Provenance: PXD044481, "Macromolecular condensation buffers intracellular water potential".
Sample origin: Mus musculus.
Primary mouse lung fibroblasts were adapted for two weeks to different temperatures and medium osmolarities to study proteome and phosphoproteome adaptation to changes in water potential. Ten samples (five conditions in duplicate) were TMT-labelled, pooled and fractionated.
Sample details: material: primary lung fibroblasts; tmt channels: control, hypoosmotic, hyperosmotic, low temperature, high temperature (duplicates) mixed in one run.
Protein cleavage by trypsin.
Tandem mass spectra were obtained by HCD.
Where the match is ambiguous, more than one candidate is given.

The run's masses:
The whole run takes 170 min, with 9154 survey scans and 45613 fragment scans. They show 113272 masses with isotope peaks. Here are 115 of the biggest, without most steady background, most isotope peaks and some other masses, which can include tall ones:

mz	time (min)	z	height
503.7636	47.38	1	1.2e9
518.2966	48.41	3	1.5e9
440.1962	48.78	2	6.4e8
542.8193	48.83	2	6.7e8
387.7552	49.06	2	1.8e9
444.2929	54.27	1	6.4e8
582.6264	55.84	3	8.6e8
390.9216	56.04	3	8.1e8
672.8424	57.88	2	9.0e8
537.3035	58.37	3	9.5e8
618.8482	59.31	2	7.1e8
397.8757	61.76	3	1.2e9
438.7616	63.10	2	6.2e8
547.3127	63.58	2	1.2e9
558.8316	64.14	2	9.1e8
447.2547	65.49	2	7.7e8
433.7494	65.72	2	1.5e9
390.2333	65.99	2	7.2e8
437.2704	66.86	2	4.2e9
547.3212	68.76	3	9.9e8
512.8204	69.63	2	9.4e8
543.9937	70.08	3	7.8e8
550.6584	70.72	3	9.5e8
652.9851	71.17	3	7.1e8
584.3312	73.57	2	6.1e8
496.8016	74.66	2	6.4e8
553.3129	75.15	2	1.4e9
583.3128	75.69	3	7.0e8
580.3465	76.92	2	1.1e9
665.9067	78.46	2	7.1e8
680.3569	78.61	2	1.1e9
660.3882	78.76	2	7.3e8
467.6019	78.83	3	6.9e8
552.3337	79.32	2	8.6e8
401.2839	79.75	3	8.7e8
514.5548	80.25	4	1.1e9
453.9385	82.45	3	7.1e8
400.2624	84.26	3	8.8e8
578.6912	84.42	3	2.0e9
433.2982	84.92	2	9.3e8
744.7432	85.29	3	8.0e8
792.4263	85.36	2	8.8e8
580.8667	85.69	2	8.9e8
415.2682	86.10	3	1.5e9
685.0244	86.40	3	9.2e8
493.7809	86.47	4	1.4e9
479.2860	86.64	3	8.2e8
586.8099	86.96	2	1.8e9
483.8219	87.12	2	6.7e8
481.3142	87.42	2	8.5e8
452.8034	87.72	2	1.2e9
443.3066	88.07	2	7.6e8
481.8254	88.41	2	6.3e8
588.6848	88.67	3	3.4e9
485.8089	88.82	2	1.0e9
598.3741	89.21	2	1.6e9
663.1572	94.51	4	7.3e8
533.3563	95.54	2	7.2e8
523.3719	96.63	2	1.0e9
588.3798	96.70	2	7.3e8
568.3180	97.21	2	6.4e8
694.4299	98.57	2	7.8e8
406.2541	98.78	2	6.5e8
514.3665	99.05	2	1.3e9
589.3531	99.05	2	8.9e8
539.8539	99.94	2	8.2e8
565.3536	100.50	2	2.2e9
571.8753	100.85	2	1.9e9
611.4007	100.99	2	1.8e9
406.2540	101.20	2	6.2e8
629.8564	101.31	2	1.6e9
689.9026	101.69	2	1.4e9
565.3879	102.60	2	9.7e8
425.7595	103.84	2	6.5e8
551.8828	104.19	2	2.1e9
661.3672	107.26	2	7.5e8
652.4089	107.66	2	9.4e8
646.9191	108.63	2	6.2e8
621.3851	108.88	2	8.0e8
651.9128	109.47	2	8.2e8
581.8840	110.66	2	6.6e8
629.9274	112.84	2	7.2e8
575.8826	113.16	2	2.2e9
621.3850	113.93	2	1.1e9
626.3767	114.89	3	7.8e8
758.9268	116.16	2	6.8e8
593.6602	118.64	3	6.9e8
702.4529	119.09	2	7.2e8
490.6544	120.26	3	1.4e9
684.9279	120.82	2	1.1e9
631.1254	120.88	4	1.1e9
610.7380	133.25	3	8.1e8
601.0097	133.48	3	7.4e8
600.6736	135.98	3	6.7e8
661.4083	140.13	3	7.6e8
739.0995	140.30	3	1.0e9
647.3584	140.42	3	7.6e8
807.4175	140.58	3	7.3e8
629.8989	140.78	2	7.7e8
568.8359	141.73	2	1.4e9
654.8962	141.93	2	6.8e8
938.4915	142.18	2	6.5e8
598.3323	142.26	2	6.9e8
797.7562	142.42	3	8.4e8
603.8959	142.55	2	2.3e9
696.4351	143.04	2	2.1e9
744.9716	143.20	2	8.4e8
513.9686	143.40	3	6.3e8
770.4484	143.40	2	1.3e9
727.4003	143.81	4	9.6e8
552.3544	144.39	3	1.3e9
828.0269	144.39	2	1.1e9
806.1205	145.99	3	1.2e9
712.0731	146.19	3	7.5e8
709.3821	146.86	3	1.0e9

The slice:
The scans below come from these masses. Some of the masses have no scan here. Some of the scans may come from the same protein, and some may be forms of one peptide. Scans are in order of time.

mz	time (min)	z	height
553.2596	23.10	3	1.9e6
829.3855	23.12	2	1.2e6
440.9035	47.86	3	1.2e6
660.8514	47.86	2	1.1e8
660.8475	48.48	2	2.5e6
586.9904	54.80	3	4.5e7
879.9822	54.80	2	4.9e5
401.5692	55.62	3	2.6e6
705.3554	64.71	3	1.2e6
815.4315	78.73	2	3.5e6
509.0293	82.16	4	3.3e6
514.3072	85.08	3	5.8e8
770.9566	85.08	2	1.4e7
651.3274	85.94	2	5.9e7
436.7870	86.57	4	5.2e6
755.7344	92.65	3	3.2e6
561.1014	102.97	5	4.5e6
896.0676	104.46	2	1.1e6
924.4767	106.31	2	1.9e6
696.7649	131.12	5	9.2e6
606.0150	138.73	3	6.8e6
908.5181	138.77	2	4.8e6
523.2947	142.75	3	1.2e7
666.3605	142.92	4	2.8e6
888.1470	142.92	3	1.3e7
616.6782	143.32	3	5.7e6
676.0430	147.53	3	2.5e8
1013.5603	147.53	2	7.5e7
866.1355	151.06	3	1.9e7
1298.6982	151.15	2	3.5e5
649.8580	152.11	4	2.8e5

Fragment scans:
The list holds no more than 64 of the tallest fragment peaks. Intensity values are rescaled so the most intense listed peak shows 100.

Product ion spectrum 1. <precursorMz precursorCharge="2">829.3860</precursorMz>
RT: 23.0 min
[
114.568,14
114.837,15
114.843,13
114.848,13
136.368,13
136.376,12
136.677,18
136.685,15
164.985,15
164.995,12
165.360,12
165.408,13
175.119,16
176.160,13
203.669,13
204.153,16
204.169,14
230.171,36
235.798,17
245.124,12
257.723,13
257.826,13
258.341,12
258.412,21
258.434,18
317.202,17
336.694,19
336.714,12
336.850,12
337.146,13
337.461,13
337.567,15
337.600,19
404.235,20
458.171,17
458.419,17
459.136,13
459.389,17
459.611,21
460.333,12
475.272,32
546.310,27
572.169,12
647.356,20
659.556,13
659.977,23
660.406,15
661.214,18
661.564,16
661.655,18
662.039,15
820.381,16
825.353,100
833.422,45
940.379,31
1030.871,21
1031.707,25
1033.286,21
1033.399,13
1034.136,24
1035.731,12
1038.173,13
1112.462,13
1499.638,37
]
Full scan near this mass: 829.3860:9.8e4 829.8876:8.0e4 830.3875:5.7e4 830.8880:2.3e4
Proposed sequence: [TMT6plex]-SSAATAN[Deamidated]ASSASC[Carbamidomethyl]SR
Estimated confidence: 99%
Source protein: Cytoskeleton-associated protein 4 (Ckap4, Q8BMK4)
Peak identities: 175.12 (y1) | 825.35 (y8) | 940.38 (y9) | 1112.46 (y11) | 317.20 (b1) | 404.24 (b2) | 475.27 (b3) | 546.31 (b4) | 647.36 (b5) | 833.42 (b7) | 245.12 (y2-NH3) | 820.38 (prec-H2O^2) | 230.17 (tag ion)

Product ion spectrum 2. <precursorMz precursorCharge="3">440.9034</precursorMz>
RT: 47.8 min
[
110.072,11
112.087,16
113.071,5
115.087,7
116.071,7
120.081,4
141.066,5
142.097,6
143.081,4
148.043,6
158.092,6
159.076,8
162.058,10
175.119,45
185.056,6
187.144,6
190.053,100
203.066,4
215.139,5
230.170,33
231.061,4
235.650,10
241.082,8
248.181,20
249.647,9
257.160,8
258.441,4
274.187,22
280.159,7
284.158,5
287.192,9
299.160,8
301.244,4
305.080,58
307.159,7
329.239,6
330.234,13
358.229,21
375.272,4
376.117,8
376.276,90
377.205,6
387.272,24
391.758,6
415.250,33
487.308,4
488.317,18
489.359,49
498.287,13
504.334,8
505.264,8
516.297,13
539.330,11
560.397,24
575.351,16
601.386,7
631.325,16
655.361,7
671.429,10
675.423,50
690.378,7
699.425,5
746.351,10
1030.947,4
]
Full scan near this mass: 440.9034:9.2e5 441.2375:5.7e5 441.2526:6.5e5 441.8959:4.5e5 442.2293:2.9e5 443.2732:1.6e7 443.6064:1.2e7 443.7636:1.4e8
Proposed sequence: [TMT6plex]-GAGTDDSTLVR
Estimated confidence: 99%
Source protein: Annexin A7 (Anxa7, Q07076)
Peak identities: 175.12 (y1) | 274.19 (y2) | 387.27 (y3) | 488.32 (y4) | 575.35 (y5) | 690.38 (y6) | 287.19 (b1) | 358.23 (b2) | 415.25 (b3) | 516.30 (b4) | 631.33 (b5) | 746.35 (b6) | 158.09 (y1-NH3) | 257.16 (y2-NH3) | 498.29 (b4-H2O) | 330.23 (a2) | 112.09 (immonium R-NH3) | 230.17 (tag ion)

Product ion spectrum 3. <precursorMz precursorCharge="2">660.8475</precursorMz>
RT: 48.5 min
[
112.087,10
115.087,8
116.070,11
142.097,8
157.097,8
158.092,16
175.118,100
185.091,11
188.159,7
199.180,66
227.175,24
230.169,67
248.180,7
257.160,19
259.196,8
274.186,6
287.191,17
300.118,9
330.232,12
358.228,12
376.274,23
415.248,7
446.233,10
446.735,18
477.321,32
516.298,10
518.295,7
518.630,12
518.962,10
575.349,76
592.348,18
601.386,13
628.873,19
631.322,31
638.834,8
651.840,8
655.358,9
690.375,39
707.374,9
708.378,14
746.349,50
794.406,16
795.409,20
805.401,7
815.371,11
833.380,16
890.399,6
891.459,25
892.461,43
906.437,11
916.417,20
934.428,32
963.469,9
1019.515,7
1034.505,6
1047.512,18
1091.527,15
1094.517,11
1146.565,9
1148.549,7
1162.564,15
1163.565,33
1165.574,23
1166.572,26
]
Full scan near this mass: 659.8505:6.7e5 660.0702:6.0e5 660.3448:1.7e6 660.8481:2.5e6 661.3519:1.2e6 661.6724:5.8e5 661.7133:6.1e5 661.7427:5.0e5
Same neutral mass as scan 2, at another charge. The peaks in common include scan 2's b3, b4, b5, b6, y1, y2, y5 and y6.
Proposed sequence: [TMT6plex]-GAGTDDSTLVR
Estimated confidence: 99%
Source protein: Annexin A7 (Anxa7, Q07076)
Peak identities: 175.12 (y1) | 274.19 (y2) | 575.35 (y5) | 690.38 (y6) | 805.40 (y7) | 963.47 (y9) | 1034.51 (y10) | 287.19 (b1) | 358.23 (b2) | 415.25 (b3) | 516.30 (b4) | 631.32 (b5) | 746.35 (b6) | 833.38 (b7) | 934.43 (b8) | 1047.51 (b9) | 158.09 (y1-NH3) | 257.16 (y2-NH3) | 815.37 (b7-H2O) | 916.42 (b8-H2O) | 259.20 (a1) | 330.23 (a2) | 906.44 (a8) | 1019.52 (a9) | 651.84 (prec-H2O^2) | 112.09 (immonium R-NH3) | 230.17 (tag ion)

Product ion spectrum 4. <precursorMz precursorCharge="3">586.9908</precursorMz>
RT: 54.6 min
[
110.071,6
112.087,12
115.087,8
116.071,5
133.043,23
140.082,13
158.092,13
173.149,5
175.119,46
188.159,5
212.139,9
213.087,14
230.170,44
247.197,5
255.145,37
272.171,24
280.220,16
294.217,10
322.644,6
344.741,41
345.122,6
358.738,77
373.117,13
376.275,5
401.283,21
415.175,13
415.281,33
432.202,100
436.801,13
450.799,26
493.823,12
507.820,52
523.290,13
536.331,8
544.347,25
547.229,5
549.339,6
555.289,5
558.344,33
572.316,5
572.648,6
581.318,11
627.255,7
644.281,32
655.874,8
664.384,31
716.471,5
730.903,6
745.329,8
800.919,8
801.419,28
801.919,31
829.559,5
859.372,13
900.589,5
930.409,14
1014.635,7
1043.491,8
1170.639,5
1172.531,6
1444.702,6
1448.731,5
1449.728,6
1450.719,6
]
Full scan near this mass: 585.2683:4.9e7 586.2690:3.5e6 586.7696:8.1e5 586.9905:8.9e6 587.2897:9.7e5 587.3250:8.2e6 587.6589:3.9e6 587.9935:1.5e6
Proposed sequence: [TMT6plex]-K[TMT6plex]ELANTPDC[Carbamidomethyl]PR
Estimated confidence: 99%
Source protein: Phosphatidylinositol transfer protein beta isoform (Pitpnb, P53811)
Peak identities: 175.12 (y1) | 272.17 (y2) | 432.20 (y3) | 547.23 (y4) | 644.28 (y5) | 322.64 (y5^2) | 745.33 (y6) | 859.37 (y7) | 930.41 (y8) | 1043.49 (y9) | 1172.53 (y10) | 294.22 (b1^2) | 716.47 (b2) | 358.74 (b2^2) | 829.56 (b3) | 415.28 (b3^2) | 900.59 (b4) | 450.80 (b4^2) | 1014.64 (b5) | 507.82 (b5^2) | 558.34 (b6^2) | 664.38 (b8^2) | 158.09 (y1-NH3) | 255.15 (y2-NH3) | 415.18 (y3-NH3) | 627.26 (y5-NH3) | 549.34 (b6-H2O^2) | 655.87 (b8-NH3^2) | 581.32 (prec-NH3^3) | 213.09 (internal PD) | 373.12 (internal PDC[Carbamidomethyl]) | 112.09 (immonium R-NH3) | 133.04 (immonium C(cam)) | 230.17 (tag ion)

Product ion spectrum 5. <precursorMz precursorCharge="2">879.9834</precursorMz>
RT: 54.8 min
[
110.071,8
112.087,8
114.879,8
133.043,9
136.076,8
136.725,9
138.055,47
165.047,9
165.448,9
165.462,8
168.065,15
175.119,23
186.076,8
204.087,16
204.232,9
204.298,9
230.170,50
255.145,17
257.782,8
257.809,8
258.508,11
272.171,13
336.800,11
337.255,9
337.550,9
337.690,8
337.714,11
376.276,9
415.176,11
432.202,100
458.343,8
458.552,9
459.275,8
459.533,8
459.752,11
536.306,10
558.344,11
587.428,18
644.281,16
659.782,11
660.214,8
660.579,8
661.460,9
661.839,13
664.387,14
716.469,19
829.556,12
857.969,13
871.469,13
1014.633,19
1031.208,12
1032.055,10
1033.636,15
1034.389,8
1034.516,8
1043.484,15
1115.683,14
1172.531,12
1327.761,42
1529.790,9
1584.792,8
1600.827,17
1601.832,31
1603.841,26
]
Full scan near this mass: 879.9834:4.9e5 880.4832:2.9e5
Same neutral mass as scan 4, at another charge and at about the same time. Shared peaks include that scan's b6^2, b8^2, y1, y2, y3, y5, y9 and y10.
Proposed sequence: [TMT6plex]-K[TMT6plex]ELANTPDC[Carbamidomethyl]PR
Estimated confidence: 99%
Source protein: Phosphatidylinositol transfer protein beta isoform (Pitpnb, P53811)
Peak identities: 175.12 (y1) | 272.17 (y2) | 432.20 (y3) | 644.28 (y5) | 1043.48 (y9) | 1172.53 (y10) | 587.43 (b1) | 716.47 (b2) | 829.56 (b3) | 1014.63 (b5) | 1115.68 (b6) | 558.34 (b6^2) | 1327.76 (b8) | 664.39 (b8^2) | 255.15 (y2-NH3) | 415.18 (y3-NH3) | 871.47 (prec-NH3^2) | 112.09 (immonium R-NH3) | 133.04 (immonium C(cam)) | 230.17 (tag ion)

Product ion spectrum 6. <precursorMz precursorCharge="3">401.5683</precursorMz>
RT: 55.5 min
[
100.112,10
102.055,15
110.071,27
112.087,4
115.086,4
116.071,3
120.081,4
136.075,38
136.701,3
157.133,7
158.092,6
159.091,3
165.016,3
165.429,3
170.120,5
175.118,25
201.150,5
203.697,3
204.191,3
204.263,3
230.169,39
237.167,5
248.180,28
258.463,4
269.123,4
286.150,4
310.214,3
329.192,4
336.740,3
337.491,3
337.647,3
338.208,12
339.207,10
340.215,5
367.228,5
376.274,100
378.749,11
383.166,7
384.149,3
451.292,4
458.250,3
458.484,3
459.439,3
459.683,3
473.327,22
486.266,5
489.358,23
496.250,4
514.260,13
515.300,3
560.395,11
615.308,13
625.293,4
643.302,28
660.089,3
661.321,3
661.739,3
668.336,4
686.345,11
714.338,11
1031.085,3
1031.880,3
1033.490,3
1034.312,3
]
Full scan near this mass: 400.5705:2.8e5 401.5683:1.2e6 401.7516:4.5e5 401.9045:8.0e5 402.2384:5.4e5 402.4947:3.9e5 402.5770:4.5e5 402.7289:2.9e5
Proposed sequence: ERDIEALK[TMT6plex]
Estimated confidence: 99%
Source protein: Cytoskeleton-associated protein 4 (Ckap4, Q8BMK4)
Peak identities: 376.27 (y1) | 489.36 (y2) | 560.40 (y3) | 286.15 (b2) | 514.26 (b4) | 643.30 (b5) | 714.34 (b6) | 269.12 (b2-NH3) | 383.17 (b3-H2O) | 384.15 (b3-NH3) | 496.25 (b4-H2O) | 625.29 (b5-H2O) | 102.06 (a1) | 486.27 (a4) | 615.31 (a5) | 686.35 (a6) | 112.09 (immonium R-NH3) | 230.17 (tag ion)

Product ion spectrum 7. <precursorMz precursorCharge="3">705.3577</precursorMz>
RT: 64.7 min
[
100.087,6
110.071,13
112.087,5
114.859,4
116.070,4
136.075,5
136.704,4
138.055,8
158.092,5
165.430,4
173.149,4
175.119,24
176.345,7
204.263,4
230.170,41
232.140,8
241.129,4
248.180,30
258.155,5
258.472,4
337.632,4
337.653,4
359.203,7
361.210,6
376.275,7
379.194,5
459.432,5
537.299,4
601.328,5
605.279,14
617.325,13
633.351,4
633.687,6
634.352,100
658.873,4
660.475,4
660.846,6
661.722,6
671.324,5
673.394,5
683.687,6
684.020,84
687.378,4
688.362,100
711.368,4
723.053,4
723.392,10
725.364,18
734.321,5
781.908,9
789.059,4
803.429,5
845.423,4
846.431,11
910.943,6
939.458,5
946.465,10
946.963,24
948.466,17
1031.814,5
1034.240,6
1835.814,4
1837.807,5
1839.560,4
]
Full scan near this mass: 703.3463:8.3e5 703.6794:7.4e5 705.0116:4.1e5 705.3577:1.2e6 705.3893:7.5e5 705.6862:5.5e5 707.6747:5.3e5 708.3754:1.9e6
Proposed sequence: [TMT6plex]-MEDETQK[TMT6plex]ELETM[Oxidation]R
Estimated confidence: 90%
Source protein: Phosphatidylinositol transfer protein beta isoform (Pitpnb, P53811)
Peak identities: 175.12 (y1) | 361.21 (b1) | 605.28 (b3) | 734.32 (b4) | 660.85 (b7^2) | 725.36 (b8^2) | 781.91 (b9^2) | 846.43 (b10^2) | 158.09 (y1-NH3) | 258.16 (y2-CH4SO) | 359.20 (y3-CH4SO) | 601.33 (y5-CH4SO) | 684.02 (prec-CH4SO^3) | 112.09 (immonium R-NH3) | 230.17 (tag ion)

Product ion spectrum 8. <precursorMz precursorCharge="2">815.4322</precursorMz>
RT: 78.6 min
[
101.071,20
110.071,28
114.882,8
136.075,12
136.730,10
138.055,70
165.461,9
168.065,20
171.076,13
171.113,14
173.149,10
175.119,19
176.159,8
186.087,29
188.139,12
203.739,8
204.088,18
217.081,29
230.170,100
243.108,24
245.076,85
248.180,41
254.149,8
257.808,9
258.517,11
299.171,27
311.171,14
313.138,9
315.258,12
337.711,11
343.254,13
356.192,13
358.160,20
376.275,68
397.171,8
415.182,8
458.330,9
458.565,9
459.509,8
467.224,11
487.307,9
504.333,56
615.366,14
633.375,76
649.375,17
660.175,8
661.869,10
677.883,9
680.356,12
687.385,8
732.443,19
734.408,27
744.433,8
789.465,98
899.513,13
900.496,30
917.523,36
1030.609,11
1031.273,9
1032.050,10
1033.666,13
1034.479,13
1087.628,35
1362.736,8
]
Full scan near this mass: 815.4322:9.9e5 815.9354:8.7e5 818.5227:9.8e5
Proposed sequence: DELGQGLQGVEQK[TMT6plex]
Estimated confidence: 99%
Source protein: Cytoskeleton-associated protein 4 (Ckap4, Q8BMK4)
Peak identities: 376.28 (y1) | 504.33 (y2) | 633.38 (y3) | 732.44 (y4) | 789.47 (y5) | 917.52 (y6) | 1030.61 (y7) | 1087.63 (y8) | 245.08 (b2) | 358.16 (b3) | 415.18 (b4) | 487.31 (y2-NH3) | 615.37 (y3-H2O) | 899.51 (y6-H2O) | 900.50 (y6-NH3) | 397.17 (b4-H2O) | 217.08 (a2) | 171.11 (internal LG) | 186.09 (internal GQ) | 243.11 (internal GQG) | 299.17 (internal LGQ) | 356.19 (internal LGQG) | 101.07 (immonium Q) | 230.17 (tag ion)

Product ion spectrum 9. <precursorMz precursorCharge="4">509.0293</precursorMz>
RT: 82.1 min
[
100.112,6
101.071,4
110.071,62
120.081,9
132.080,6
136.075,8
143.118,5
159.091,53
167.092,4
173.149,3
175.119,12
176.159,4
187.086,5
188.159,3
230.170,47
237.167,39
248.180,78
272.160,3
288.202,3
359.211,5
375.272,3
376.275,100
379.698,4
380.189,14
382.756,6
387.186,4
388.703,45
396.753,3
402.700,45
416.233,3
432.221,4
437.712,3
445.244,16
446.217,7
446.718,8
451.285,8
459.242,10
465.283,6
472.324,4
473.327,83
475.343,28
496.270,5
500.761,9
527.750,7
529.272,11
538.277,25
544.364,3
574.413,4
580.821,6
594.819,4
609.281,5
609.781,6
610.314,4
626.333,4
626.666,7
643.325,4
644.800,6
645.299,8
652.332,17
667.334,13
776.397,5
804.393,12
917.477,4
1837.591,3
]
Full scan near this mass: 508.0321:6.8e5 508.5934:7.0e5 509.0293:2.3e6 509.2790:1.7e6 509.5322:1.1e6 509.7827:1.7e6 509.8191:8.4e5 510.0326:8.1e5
Proposed sequence: [TMT6plex]-EHNGHITGIDWAPK[TMT6plex]
Estimated confidence: 99%
Source protein: Actin-related protein 2/3 complex subunit 1A (Arpc1a, Q9R0Q6)
Peak identities: 376.28 (y1) | 473.33 (y2) | 237.17 (y2^2) | 544.36 (y3) | 359.21 (b1) | 496.27 (b2) | 610.31 (b3) | 667.33 (b4) | 804.39 (b5) | 402.70 (b5^2) | 917.48 (b6) | 459.24 (b6^2) | 538.28 (b8^2) | 594.82 (b9^2) | 652.33 (b10^2) | 500.76 (b7-H2O^2) | 529.27 (b8-H2O^2) | 643.33 (b10-H2O^2) | 776.40 (a5) | 272.16 (internal ITG) | 387.19 (internal TGID) | 110.07 (immonium H) | 159.09 (immonium W) | 230.17 (tag ion)

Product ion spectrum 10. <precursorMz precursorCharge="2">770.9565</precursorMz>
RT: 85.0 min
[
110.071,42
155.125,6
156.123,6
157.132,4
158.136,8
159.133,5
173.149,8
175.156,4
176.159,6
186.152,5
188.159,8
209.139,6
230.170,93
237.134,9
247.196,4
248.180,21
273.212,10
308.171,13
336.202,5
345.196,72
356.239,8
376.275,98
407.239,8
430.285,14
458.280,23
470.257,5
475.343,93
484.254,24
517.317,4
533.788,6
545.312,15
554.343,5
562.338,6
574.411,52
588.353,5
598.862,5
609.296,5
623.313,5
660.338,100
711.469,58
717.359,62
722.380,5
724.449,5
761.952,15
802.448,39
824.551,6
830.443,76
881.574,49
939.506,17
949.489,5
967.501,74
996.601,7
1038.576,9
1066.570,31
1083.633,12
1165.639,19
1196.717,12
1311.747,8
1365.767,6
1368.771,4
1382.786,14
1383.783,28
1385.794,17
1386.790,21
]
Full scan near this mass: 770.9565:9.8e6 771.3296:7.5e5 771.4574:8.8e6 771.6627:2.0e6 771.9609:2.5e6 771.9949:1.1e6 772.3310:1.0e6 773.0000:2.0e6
Proposed sequence: [TMT6plex]-DLSDGIHVVK[TMT6plex]
Estimated confidence: 99%
Source protein: Cytoskeleton-associated protein 4 (Ckap4, Q8BMK4)
Peak identities: 376.28 (y1) | 475.34 (y2) | 574.41 (y3) | 711.47 (y4) | 824.55 (y5) | 881.57 (y6) | 996.60 (y7) | 1083.63 (y8) | 1196.72 (y9) | 598.86 (y9^2) | 345.20 (b1) | 458.28 (b2) | 545.31 (b3) | 660.34 (b4) | 717.36 (b5) | 830.44 (b6) | 967.50 (b7) | 484.25 (b7^2) | 1066.57 (b8) | 533.79 (b8^2) | 1165.64 (b9) | 949.49 (b7-H2O) | 430.29 (a2) | 517.32 (a3) | 802.45 (a6) | 939.51 (a7) | 1038.58 (a8) | 761.95 (prec-H2O^2) | 209.14 (internal HV-CO) | 237.13 (internal HV) | 308.17 (internal GIH) | 336.20 (internal HVV) | 407.24 (internal GIHV) | 110.07 (immonium H) | 230.17 (tag ion)

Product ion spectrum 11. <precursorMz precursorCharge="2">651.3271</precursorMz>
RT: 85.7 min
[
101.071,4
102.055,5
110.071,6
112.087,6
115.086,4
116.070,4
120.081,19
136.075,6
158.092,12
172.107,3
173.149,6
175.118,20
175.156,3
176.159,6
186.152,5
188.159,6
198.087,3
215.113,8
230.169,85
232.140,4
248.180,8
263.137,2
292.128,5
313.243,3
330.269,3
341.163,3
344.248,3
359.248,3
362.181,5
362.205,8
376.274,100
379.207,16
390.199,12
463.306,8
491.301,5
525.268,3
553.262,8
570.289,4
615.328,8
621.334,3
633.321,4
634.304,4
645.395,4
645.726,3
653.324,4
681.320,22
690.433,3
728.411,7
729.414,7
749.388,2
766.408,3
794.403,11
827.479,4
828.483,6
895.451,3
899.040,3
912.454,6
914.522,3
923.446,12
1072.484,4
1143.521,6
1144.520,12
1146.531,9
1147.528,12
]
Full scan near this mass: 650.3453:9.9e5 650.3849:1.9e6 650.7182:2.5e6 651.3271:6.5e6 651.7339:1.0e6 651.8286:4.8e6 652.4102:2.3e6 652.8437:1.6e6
Proposed sequence: [TMT6plex]-C[Carbamidomethyl]YQLEFGR
Estimated confidence: 99%
Source protein: Annexin A7 (Anxa7, Q07076)
Peak identities: 175.12 (y1) | 232.14 (y2) | 379.21 (y3) | 621.33 (y5) | 749.39 (y6) | 912.45 (y7) | 390.20 (b1) | 553.26 (b2) | 681.32 (b3) | 794.40 (b4) | 923.45 (b5) | 158.09 (y1-NH3) | 215.11 (y2-NH3) | 362.18 (y3-NH3) | 362.21 (a1) | 525.27 (a2) | 653.32 (a3) | 766.41 (a4) | 895.45 (a5) | 101.07 (immonium Q) | 102.06 (immonium E) | 112.09 (immonium R-NH3) | 120.08 (immonium F) | 136.08 (immonium Y) | 230.17 (tag ion)

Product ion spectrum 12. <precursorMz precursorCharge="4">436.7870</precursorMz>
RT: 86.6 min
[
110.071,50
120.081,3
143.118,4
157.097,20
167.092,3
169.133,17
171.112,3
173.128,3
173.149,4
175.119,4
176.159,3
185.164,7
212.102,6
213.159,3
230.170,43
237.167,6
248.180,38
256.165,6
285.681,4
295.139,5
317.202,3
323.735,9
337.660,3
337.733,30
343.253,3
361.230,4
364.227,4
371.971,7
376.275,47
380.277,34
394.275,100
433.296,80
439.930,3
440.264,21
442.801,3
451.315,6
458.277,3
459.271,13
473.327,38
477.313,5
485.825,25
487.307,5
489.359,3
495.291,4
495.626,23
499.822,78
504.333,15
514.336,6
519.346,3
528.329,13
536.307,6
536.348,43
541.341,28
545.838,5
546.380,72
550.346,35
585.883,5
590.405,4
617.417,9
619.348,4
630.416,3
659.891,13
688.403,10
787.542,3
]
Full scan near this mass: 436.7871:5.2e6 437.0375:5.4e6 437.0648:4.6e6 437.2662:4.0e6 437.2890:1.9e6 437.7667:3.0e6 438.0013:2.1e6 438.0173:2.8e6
Proposed sequence: [TMT6plex]-SK[TMT6plex]LPNTVLGK[TMT6plex]
Estimated confidence: 99%
Source protein: EH domain-containing protein 1 (Ehd1, Q9WVK4)
Peak identities: 376.28 (y1) | 433.30 (y2) | 546.38 (y3) | 317.20 (b1) | 337.73 (b2^2) | 787.54 (b3) | 394.28 (b3^2) | 442.80 (b4^2) | 499.82 (b5^2) | 550.35 (b6^2) | 541.34 (b6-H2O^2) | 143.12 (internal LG-CO) | 171.11 (internal LG) | 185.16 (internal VL-CO) | 212.10 (internal PN) | 213.16 (internal VL) | 230.17 (tag ion)

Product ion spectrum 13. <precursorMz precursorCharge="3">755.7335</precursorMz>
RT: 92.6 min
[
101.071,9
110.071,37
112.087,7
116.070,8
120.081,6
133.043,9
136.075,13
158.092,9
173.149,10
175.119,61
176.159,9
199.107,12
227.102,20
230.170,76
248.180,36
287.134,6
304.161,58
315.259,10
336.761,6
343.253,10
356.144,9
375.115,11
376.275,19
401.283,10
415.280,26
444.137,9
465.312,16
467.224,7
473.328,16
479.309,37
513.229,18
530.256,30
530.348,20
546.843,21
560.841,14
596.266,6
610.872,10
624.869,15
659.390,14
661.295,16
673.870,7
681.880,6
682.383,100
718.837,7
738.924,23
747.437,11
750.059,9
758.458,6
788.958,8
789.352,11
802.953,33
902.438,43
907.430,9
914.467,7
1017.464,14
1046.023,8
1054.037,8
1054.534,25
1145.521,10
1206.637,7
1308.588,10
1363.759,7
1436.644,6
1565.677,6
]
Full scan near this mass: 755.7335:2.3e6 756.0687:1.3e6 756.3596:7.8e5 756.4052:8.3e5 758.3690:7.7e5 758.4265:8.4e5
Proposed sequence: [TMT6plex]-LK[TMT6plex]EQYQDLQMPEER
Estimated confidence: 99%
Source protein: Plakophilin-2 (Pkp2, Q9CQ73)
Peak identities: 175.12 (y1) | 304.16 (y2) | 530.26 (y4) | 661.30 (y5) | 789.35 (y6) | 902.44 (y7) | 1017.46 (y8) | 1145.52 (y9) | 1308.59 (y10) | 1436.64 (y11) | 1565.68 (y12) | 343.25 (b1) | 415.28 (b3^2) | 479.31 (b4^2) | 560.84 (b5^2) | 624.87 (b6^2) | 1363.76 (b7) | 682.38 (b7^2) | 738.92 (b8^2) | 802.95 (b9^2) | 158.09 (y1-NH3) | 287.13 (y2-NH3) | 513.23 (y4-NH3) | 673.87 (b7-NH3^2) | 315.26 (a1) | 750.06 (prec-NH3^3) | 199.11 (internal PE-CO) | 227.10 (internal PE) | 356.14 (internal PEE) | 101.07 (immonium Q) | 112.09 (immonium R-NH3) | 136.08 (immonium Y) | 230.17 (tag ion)

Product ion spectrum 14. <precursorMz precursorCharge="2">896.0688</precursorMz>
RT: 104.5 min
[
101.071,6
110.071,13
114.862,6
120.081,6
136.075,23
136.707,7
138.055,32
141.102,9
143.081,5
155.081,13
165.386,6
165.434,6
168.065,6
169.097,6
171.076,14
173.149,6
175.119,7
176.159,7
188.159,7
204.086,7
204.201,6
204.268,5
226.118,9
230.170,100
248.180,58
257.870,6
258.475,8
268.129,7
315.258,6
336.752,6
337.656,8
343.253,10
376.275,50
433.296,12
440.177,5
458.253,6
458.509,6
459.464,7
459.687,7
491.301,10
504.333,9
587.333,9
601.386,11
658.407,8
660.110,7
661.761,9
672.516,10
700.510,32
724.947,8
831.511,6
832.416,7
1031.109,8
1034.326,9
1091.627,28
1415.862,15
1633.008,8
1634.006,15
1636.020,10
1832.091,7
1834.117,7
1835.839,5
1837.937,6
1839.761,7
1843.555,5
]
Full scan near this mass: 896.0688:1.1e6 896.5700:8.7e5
Proposed sequence: [TMT6plex]-LK[TMT6plex]PYGALVDK[TMT6plex]
Estimated confidence: 99%
Source protein: Collagen alpha-1(VI) chain (Col6a1, Q04857)
Peak identities: 376.28 (y1) | 491.30 (y2) | 831.51 (y6) | 1091.63 (y8) | 724.95 (y9^2) | 343.25 (b1) | 700.51 (b2) | 601.39 (b7^2) | 1415.86 (b9) | 315.26 (a1) | 672.52 (a2) | 136.08 (immonium Y) | 230.17 (tag ion)

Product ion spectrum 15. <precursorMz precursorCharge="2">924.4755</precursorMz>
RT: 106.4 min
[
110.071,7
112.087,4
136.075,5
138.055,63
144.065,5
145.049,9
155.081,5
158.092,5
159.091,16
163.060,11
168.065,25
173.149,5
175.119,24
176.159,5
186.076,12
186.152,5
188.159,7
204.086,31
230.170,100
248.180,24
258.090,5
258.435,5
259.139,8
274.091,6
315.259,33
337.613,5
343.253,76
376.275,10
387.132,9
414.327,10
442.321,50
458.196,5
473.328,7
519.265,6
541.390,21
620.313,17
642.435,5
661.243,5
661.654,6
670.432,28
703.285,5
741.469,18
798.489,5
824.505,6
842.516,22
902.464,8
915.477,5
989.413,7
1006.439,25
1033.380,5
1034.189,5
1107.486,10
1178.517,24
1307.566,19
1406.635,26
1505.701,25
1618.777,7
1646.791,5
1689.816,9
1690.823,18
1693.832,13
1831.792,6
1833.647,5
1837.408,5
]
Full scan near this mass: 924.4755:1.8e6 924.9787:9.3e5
Proposed sequence: [TMT6plex]-LVVEATPC[Carbamidomethyl]ETGWTR
Estimated confidence: 99%
Source protein: WD repeat-containing protein 81 (Wdr81, Q5ND34)
Peak identities: 175.12 (y1) | 519.27 (y4) | 620.31 (y5) | 1006.44 (y8) | 1107.49 (y9) | 1178.52 (y10) | 1307.57 (y11) | 1406.64 (y12) | 1505.70 (y13) | 343.25 (b1) | 442.32 (b2) | 541.39 (b3) | 670.43 (b4) | 741.47 (b5) | 842.52 (b6) | 158.09 (y1-NH3) | 259.14 (y2-NH3) | 989.41 (y8-NH3) | 824.51 (b6-H2O) | 315.26 (a1) | 414.33 (a2) | 642.44 (a4) | 915.48 (prec-H2O^2) | 258.09 (internal PC[Carbamidomethyl]) | 387.13 (internal PC[Carbamidomethyl]E) | 112.09 (immonium R-NH3) | 159.09 (immonium W) | 230.17 (tag ion)

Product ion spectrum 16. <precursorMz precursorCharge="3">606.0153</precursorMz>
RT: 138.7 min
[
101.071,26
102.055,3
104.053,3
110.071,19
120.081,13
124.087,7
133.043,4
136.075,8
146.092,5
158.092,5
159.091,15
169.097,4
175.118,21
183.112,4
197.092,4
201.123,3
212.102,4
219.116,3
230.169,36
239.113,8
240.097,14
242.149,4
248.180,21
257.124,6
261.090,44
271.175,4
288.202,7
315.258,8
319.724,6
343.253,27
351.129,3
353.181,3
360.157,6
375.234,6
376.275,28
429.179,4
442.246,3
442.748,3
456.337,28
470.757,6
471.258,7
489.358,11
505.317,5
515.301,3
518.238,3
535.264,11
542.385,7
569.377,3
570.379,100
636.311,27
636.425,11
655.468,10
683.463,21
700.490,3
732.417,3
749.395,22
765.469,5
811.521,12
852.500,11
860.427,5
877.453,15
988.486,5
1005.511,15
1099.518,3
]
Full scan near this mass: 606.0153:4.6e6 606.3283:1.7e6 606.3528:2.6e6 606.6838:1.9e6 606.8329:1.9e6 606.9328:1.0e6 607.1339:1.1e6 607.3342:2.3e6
Proposed sequence: [TMT6plex]-LLNIQQQLTC[Carbamidomethyl]SLR
Estimated confidence: 99%
Source protein: Cytospin-B (Specc1, Q5SXY1)
Peak identities: 175.12 (y1) | 288.20 (y2) | 375.23 (y3) | 535.26 (y4) | 636.31 (y5) | 749.40 (y6) | 877.45 (y7) | 1005.51 (y8) | 343.25 (b1) | 456.34 (b2) | 570.38 (b3) | 683.46 (b4) | 811.52 (b5) | 158.09 (y1-NH3) | 271.18 (y2-NH3) | 518.24 (y4-NH3) | 860.43 (y7-NH3) | 988.49 (y8-NH3) | 315.26 (a1) | 542.39 (a3) | 655.47 (a4) | 183.11 (internal SL-H2O) | 201.12 (internal SL) | 242.15 (internal IQ) | 257.12 (internal QQ) | 471.26 (internal QQLT) | 101.07 (immonium Q) | 133.04 (immonium C(cam)) | 230.17 (tag ion)

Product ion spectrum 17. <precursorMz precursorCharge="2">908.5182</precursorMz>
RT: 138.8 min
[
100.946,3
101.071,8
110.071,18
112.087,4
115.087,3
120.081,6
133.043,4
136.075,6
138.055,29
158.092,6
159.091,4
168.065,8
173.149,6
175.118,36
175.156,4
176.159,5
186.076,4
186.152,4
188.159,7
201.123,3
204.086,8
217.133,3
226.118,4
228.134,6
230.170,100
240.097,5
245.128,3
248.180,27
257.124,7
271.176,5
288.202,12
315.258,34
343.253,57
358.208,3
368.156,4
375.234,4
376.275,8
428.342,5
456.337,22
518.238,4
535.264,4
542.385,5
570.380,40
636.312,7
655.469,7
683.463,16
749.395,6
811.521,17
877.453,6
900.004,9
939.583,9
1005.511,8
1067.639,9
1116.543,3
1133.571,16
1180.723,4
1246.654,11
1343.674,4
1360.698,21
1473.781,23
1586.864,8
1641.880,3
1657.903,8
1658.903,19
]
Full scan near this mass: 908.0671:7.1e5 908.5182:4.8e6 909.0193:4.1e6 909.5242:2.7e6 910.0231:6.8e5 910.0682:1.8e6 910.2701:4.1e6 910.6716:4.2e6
The same neutral mass as scan 16, in a different charge state and at about the same time. Shared peaks include scan 16's y1, y2, y3, y4, y5, y6, y7 and y8.
Proposed sequence: [TMT6plex]-LLNIQQQLTC[Carbamidomethyl]SLR
Estimated confidence: 99%
Source protein: Cytospin-B (Specc1, Q5SXY1)
Peak identities: 175.12 (y1) | 288.20 (y2) | 375.23 (y3) | 535.26 (y4) | 636.31 (y5) | 749.40 (y6) | 877.45 (y7) | 1005.51 (y8) | 1133.57 (y9) | 1246.65 (y10) | 1360.70 (y11) | 1473.78 (y12) | 343.25 (b1) | 456.34 (b2) | 570.38 (b3) | 683.46 (b4) | 811.52 (b5) | 939.58 (b6) | 1067.64 (b7) | 1180.72 (b8) | 158.09 (y1-NH3) | 271.18 (y2-NH3) | 358.21 (y3-NH3) | 518.24 (y4-NH3) | 1116.54 (y9-NH3) | 1343.67 (y11-NH3) | 315.26 (a1) | 428.34 (a2) | 542.39 (a3) | 655.47 (a4) | 900.00 (prec-NH3^2) | 201.12 (internal SL) | 228.13 (internal LN) | 257.12 (internal QQ) | 101.07 (immonium Q) | 112.09 (immonium R-NH3) | 133.04 (immonium C(cam)) | 230.17 (tag ion)

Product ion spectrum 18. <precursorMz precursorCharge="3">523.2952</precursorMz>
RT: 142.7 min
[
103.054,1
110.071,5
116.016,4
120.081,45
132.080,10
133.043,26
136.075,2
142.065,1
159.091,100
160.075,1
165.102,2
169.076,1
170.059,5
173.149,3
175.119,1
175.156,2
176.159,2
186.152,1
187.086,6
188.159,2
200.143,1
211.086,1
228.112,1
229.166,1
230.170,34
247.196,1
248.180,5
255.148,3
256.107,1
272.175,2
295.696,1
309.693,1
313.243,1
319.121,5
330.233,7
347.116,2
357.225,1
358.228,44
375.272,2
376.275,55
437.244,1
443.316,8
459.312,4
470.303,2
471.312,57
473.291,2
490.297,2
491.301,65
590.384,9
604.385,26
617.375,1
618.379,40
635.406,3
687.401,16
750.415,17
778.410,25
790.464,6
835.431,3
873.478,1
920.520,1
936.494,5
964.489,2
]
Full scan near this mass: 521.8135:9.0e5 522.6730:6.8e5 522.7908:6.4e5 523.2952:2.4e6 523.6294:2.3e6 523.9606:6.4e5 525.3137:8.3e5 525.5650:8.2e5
Proposed sequence: [TMT6plex]-QLFC[Carbamidomethyl]WIDK[TMT6plex]
Estimated confidence: 60%
Other contenders: [TMT6plex]-QLFC[Carbamidomethyl]WLDK[TMT6plex] (prob. 35%)
Source protein: Phosphatidylinositol transfer protein beta isoform (Pitpnb, P53811) (or a close relative)
Peak identities, assuming the first: 376.28 (y1) | 491.30 (y2) | 604.39 (y3) | 790.46 (y4) | 358.23 (b1) | 471.31 (b2) | 618.38 (b3) | 778.41 (b4) | 964.49 (b5) | 473.29 (y2-H2O) | 330.23 (a1) | 443.32 (a2) | 590.38 (a3) | 750.42 (a4) | 936.49 (a5) | 319.12 (internal C[Carbamidomethyl]W-CO) | 347.12 (internal C[Carbamidomethyl]W) | 120.08 (immonium F) | 133.04 (immonium C(cam)) | 159.09 (immonium W) | 230.17 (tag ion)

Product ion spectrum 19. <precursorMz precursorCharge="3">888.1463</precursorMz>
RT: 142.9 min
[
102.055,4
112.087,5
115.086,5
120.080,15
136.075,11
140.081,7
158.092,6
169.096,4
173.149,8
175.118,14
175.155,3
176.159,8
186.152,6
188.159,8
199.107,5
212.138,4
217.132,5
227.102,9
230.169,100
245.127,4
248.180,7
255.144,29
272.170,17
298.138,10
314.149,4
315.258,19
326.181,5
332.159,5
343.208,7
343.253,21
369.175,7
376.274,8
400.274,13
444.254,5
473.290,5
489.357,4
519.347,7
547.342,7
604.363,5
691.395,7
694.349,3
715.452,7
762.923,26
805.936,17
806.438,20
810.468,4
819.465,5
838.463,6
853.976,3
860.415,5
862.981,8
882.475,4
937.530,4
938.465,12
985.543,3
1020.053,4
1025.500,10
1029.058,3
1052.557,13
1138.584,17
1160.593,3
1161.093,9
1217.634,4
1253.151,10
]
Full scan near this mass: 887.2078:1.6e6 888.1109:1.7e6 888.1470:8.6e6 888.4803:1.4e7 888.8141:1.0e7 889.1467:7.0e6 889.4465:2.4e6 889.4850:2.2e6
Proposed sequence: [TMT6plex]-LGFGSFVDK[TMT6plex]DISPFSYTAPR
Estimated confidence: 99%
Source protein: Integrin beta-5 (Itgb5, O70309)
Peak identities: 175.12 (y1) | 272.17 (y2) | 343.21 (y3) | 444.25 (y4) | 694.35 (y6) | 938.47 (y8) | 1025.50 (y9) | 1138.58 (y10) | 805.94 (y12^2) | 1160.59 (y19^2) | 343.25 (b1) | 400.27 (b2) | 547.34 (b3) | 604.36 (b4) | 691.40 (b5) | 838.46 (b6) | 937.53 (b7) | 1052.56 (b8) | 762.92 (b10^2) | 819.47 (b11^2) | 862.98 (b12^2) | 158.09 (y1-NH3) | 255.14 (y2-NH3) | 326.18 (y3-NH3) | 810.47 (b11-H2O^2) | 853.98 (b12-H2O^2) | 1020.05 (b15-NH3^2) | 315.26 (a1) | 519.35 (a3) | 882.48 (prec-NH3^3) | 169.10 (internal AP) | 217.13 (internal PF-CO) | 245.13 (internal PF) | 314.15 (internal SPF-H2O) | 332.16 (internal SPF) | 473.29 (internal DK[TMT6plex]) | 112.09 (immonium R-NH3) | 120.08 (immonium F) | 136.08 (immonium Y) | 230.17 (tag ion) | 806.44 (y12^2 13C) | 1161.09 (y19^2 13C)

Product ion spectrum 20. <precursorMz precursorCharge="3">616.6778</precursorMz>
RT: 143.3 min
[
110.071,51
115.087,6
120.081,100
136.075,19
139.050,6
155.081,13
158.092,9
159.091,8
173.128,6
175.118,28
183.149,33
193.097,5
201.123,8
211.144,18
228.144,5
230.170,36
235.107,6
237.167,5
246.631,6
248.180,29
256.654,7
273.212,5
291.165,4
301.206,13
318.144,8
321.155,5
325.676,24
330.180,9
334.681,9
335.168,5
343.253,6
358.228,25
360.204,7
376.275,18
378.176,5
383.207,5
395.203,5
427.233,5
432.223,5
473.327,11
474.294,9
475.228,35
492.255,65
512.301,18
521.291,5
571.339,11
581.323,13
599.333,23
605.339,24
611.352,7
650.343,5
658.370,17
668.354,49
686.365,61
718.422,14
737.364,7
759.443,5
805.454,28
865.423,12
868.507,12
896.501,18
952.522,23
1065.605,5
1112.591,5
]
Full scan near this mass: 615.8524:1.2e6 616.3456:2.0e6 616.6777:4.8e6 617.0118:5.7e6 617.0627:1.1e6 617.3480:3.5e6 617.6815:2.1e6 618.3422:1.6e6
Proposed sequence: [TMT6plex]-AGPGSSPLFSLLPGYR
Estimated confidence: 99%
Source protein: Nonsense-mediated mRNA decay factor SMG9 (Smg9, Q9DB90)
Peak identities: 175.12 (y1) | 395.20 (y3) | 492.26 (y4) | 246.63 (y4^2) | 605.34 (y5) | 718.42 (y6) | 805.45 (y7) | 952.52 (y8) | 1065.61 (y9) | 301.21 (b1) | 358.23 (b2) | 512.30 (b4) | 599.33 (b5) | 686.37 (b6) | 896.50 (b8) | 158.09 (y1-NH3) | 321.16 (y2-NH3) | 378.18 (y3-NH3) | 475.23 (y4-NH3) | 581.32 (b5-H2O) | 668.35 (b6-H2O) | 1112.59 (b10-H2O) | 273.21 (a1) | 571.34 (a5) | 658.37 (a6) | 868.51 (a8) | 155.08 (internal GP) | 173.13 (internal SL-CO) | 183.15 (internal PL-CO) | 201.12 (internal SL) | 211.14 (internal PL) | 235.11 (internal FS) | 318.14 (internal PGY) | 120.08 (immonium F) | 136.08 (immonium Y) | 230.17 (tag ion)

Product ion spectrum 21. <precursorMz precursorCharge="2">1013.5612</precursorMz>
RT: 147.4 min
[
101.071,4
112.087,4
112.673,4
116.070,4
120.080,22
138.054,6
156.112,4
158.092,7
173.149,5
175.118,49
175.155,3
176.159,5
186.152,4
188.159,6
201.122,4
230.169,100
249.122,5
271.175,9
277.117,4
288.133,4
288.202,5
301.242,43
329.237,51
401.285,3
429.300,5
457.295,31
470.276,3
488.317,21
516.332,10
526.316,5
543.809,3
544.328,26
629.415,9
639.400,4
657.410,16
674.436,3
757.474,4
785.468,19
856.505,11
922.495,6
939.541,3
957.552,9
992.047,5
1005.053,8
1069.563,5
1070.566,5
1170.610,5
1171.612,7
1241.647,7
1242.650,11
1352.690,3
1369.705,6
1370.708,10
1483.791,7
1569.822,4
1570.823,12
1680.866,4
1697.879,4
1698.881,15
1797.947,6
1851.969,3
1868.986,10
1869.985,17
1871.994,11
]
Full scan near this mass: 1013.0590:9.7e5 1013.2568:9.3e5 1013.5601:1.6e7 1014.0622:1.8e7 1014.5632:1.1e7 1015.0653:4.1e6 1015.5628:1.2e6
Proposed sequence: [TMT6plex]-VQSLQATFGTFESLLR
Estimated confidence: 99%
Source protein: Cytoskeleton-associated protein 4 (Ckap4, Q8BMK4)
Peak identities: 175.12 (y1) | 288.20 (y2) | 401.29 (y3) | 488.32 (y4) | 922.50 (y8) | 1069.56 (y9) | 1170.61 (y10) | 1241.65 (y11) | 1369.71 (y12) | 1569.82 (y14) | 1697.88 (y15) | 329.24 (b1) | 457.30 (b2) | 544.33 (b3) | 657.41 (b4) | 785.47 (b5) | 856.51 (b6) | 957.55 (b7) | 158.09 (y1-NH3) | 271.18 (y2-NH3) | 1352.69 (y12-NH3) | 1680.87 (y15-NH3) | 526.32 (b3-H2O) | 639.40 (b4-H2O) | 939.54 (b7-H2O) | 301.24 (a1) | 429.30 (a2) | 516.33 (a3) | 629.42 (a4) | 757.47 (a5) | 1005.05 (prec-NH3^2) | 201.12 (internal SL) | 249.12 (internal TF) | 277.12 (internal FE) | 101.07 (immonium Q) | 112.09 (immonium R-NH3) | 120.08 (immonium F) | 230.17 (tag ion) | 1070.57 (y9 13C) | 1171.61 (y10 13C) | 1242.65 (y11 13C)

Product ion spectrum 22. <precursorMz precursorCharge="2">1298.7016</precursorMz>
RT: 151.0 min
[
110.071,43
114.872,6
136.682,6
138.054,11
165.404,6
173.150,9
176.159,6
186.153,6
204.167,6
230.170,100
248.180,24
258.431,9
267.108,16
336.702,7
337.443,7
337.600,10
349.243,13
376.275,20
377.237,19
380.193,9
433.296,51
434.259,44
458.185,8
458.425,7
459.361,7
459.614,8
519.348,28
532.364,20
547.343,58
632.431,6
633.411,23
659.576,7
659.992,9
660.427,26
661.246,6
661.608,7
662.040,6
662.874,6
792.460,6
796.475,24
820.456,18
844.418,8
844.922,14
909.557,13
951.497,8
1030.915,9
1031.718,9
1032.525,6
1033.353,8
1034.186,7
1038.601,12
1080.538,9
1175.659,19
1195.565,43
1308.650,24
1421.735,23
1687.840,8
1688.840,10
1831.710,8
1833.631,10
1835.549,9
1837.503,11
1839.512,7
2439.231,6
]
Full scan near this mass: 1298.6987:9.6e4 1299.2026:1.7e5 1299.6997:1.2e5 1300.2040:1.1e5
Proposed sequence: [TMT6plex]-FGIIC[Carbamidomethyl]MEDLIHEIYTVGK[TMT6plex]
Estimated confidence: 99%
Source protein: Large ribosomal subunit protein uL30 (Rpl7, P14148)
Peak identities: 376.28 (y1) | 433.30 (y2) | 532.36 (y3) | 633.41 (y4) | 796.48 (y5) | 909.56 (y6) | 1038.60 (y7) | 1175.66 (y8) | 377.24 (b1) | 434.26 (b2) | 547.34 (b3) | 660.43 (b4) | 820.46 (b5) | 951.50 (b6) | 1080.54 (b7) | 1195.57 (b8) | 1308.65 (b9) | 1421.74 (b10) | 1687.84 (b12) | 844.42 (b12^2) | 349.24 (a1) | 519.35 (a3) | 632.43 (a4) | 792.46 (a5) | 267.11 (internal HE) | 380.19 (internal IHE) | 110.07 (immonium H) | 230.17 (tag ion) | 844.92 (b12^2 13C) | 1688.84 (b12 13C)

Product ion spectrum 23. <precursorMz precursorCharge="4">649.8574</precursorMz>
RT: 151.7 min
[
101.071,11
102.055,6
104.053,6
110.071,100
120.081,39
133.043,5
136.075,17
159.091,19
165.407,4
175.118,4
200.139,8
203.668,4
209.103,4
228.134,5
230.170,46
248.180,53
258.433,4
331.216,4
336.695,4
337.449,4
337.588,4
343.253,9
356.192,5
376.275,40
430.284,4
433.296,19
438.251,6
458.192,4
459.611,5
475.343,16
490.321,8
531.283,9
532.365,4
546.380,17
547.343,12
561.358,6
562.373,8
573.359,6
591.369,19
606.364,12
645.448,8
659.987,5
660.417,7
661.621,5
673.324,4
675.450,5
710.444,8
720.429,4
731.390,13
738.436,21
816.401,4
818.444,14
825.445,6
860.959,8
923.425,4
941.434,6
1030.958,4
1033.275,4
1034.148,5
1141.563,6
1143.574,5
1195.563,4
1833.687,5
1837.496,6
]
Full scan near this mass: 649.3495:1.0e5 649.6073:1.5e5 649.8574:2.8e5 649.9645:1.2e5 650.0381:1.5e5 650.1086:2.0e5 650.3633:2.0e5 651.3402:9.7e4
Same neutral mass as scan 22, in a different charge state. Shared peaks include scan 22's b3, b8, y1, y2 and y3.
Proposed sequence: [TMT6plex]-FGIIC[Carbamidomethyl]MEDLIHEIYTVGK[TMT6plex]
Estimated confidence: 90%
Source protein: Large ribosomal subunit protein uL30 (Rpl7, P14148)
Peak identities: 376.28 (y1) | 433.30 (y2) | 532.37 (y3) | 547.34 (b3) | 1195.56 (b8) | 102.06 (immonium E) | 104.05 (immonium M) | 110.07 (immonium H) | 120.08 (immonium F) | 133.04 (immonium C(cam)) | 136.08 (immonium Y) | 230.17 (tag ion)

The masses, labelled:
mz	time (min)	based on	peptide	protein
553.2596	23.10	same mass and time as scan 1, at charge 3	[TMT6plex]-SSAATAN[Deamidated]ASSASC[Carbamidomethyl]SR	Ckap4
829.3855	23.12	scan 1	[TMT6plex]-SSAATAN[Deamidated]ASSASC[Carbamidomethyl]SR	Ckap4
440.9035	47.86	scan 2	[TMT6plex]-GAGTDDSTLVR	Anxa7
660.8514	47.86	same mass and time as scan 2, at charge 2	[TMT6plex]-GAGTDDSTLVR	Anxa7
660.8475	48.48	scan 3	[TMT6plex]-GAGTDDSTLVR	Anxa7
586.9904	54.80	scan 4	[TMT6plex]-K[TMT6plex]ELANTPDC[Carbamidomethyl]PR	Pitpnb
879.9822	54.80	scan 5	[TMT6plex]-K[TMT6plex]ELANTPDC[Carbamidomethyl]PR	Pitpnb
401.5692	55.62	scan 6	ERDIEALK[TMT6plex]	Ckap4
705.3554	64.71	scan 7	[TMT6plex]-MEDETQK[TMT6plex]ELETM[Oxidation]R	Pitpnb
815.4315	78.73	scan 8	DELGQGLQGVEQK[TMT6plex]	Ckap4
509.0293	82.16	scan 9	[TMT6plex]-EHNGHITGIDWAPK[TMT6plex]	Arpc1a
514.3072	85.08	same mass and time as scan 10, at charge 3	[TMT6plex]-DLSDGIHVVK[TMT6plex]	Ckap4
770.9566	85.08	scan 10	[TMT6plex]-DLSDGIHVVK[TMT6plex]	Ckap4
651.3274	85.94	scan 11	[TMT6plex]-C[Carbamidomethyl]YQLEFGR	Anxa7
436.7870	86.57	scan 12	[TMT6plex]-SK[TMT6plex]LPNTVLGK[TMT6plex]	Ehd1
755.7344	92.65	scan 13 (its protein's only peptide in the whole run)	[TMT6plex]-LK[TMT6plex]EQYQDLQMPEER	Pkp2 (rests on one peptide)
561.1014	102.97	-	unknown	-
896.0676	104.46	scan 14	[TMT6plex]-LK[TMT6plex]PYGALVDK[TMT6plex]	Col6a1
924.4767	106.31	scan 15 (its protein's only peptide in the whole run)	[TMT6plex]-LVVEATPC[Carbamidomethyl]ETGWTR	Wdr81 (rests on one peptide)
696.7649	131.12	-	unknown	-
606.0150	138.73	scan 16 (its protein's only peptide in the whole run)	[TMT6plex]-LLNIQQQLTC[Carbamidomethyl]SLR	Specc1 (rests on one peptide)
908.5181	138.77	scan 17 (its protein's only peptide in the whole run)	[TMT6plex]-LLNIQQQLTC[Carbamidomethyl]SLR	Specc1 (rests on one peptide)
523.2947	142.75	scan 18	[TMT6plex]-QLFC[Carbamidomethyl]WIDK[TMT6plex] (I or L uncertain)	Pitpnb (or a close relative)
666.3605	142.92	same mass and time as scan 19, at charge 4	[TMT6plex]-LGFGSFVDK[TMT6plex]DISPFSYTAPR	Itgb5
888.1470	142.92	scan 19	[TMT6plex]-LGFGSFVDK[TMT6plex]DISPFSYTAPR	Itgb5
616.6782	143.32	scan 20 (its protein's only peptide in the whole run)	[TMT6plex]-AGPGSSPLFSLLPGYR	Smg9 (rests on one peptide)
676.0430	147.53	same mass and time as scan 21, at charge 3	[TMT6plex]-VQSLQATFGTFESLLR	Ckap4
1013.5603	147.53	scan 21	[TMT6plex]-VQSLQATFGTFESLLR	Ckap4
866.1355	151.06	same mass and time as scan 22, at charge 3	[TMT6plex]-FGIIC[Carbamidomethyl]MEDLIHEIYTVGK[TMT6plex]	Rpl7
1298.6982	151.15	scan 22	[TMT6plex]-FGIIC[Carbamidomethyl]MEDLIHEIYTVGK[TMT6plex]	Rpl7
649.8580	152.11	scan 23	[TMT6plex]-FGIIC[Carbamidomethyl]MEDLIHEIYTVGK[TMT6plex]	Rpl7

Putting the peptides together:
- Scans 1, 6, 8, 10 and 21: 5 peptides of Cytoskeleton-associated protein 4 (Ckap4, Q8BMK4). These scans cover residues 67-81, 128-156, 193-202 and 284-291 of its 575 residues.
- Scans 2, 3 and 11: 2 peptides of Annexin A7 (Anxa7, Q07076). These scans cover residues 273-280 and 406-416 of its 463 residues.
- Scans 4, 5, 7 and 18: 3 peptides of Phosphatidylinositol transfer protein beta isoform (Pitpnb, P53811). These scans cover residues 179-189, 227-234 and 246-258 of its 271 residues. 1 of the peptides could also come from a close relative.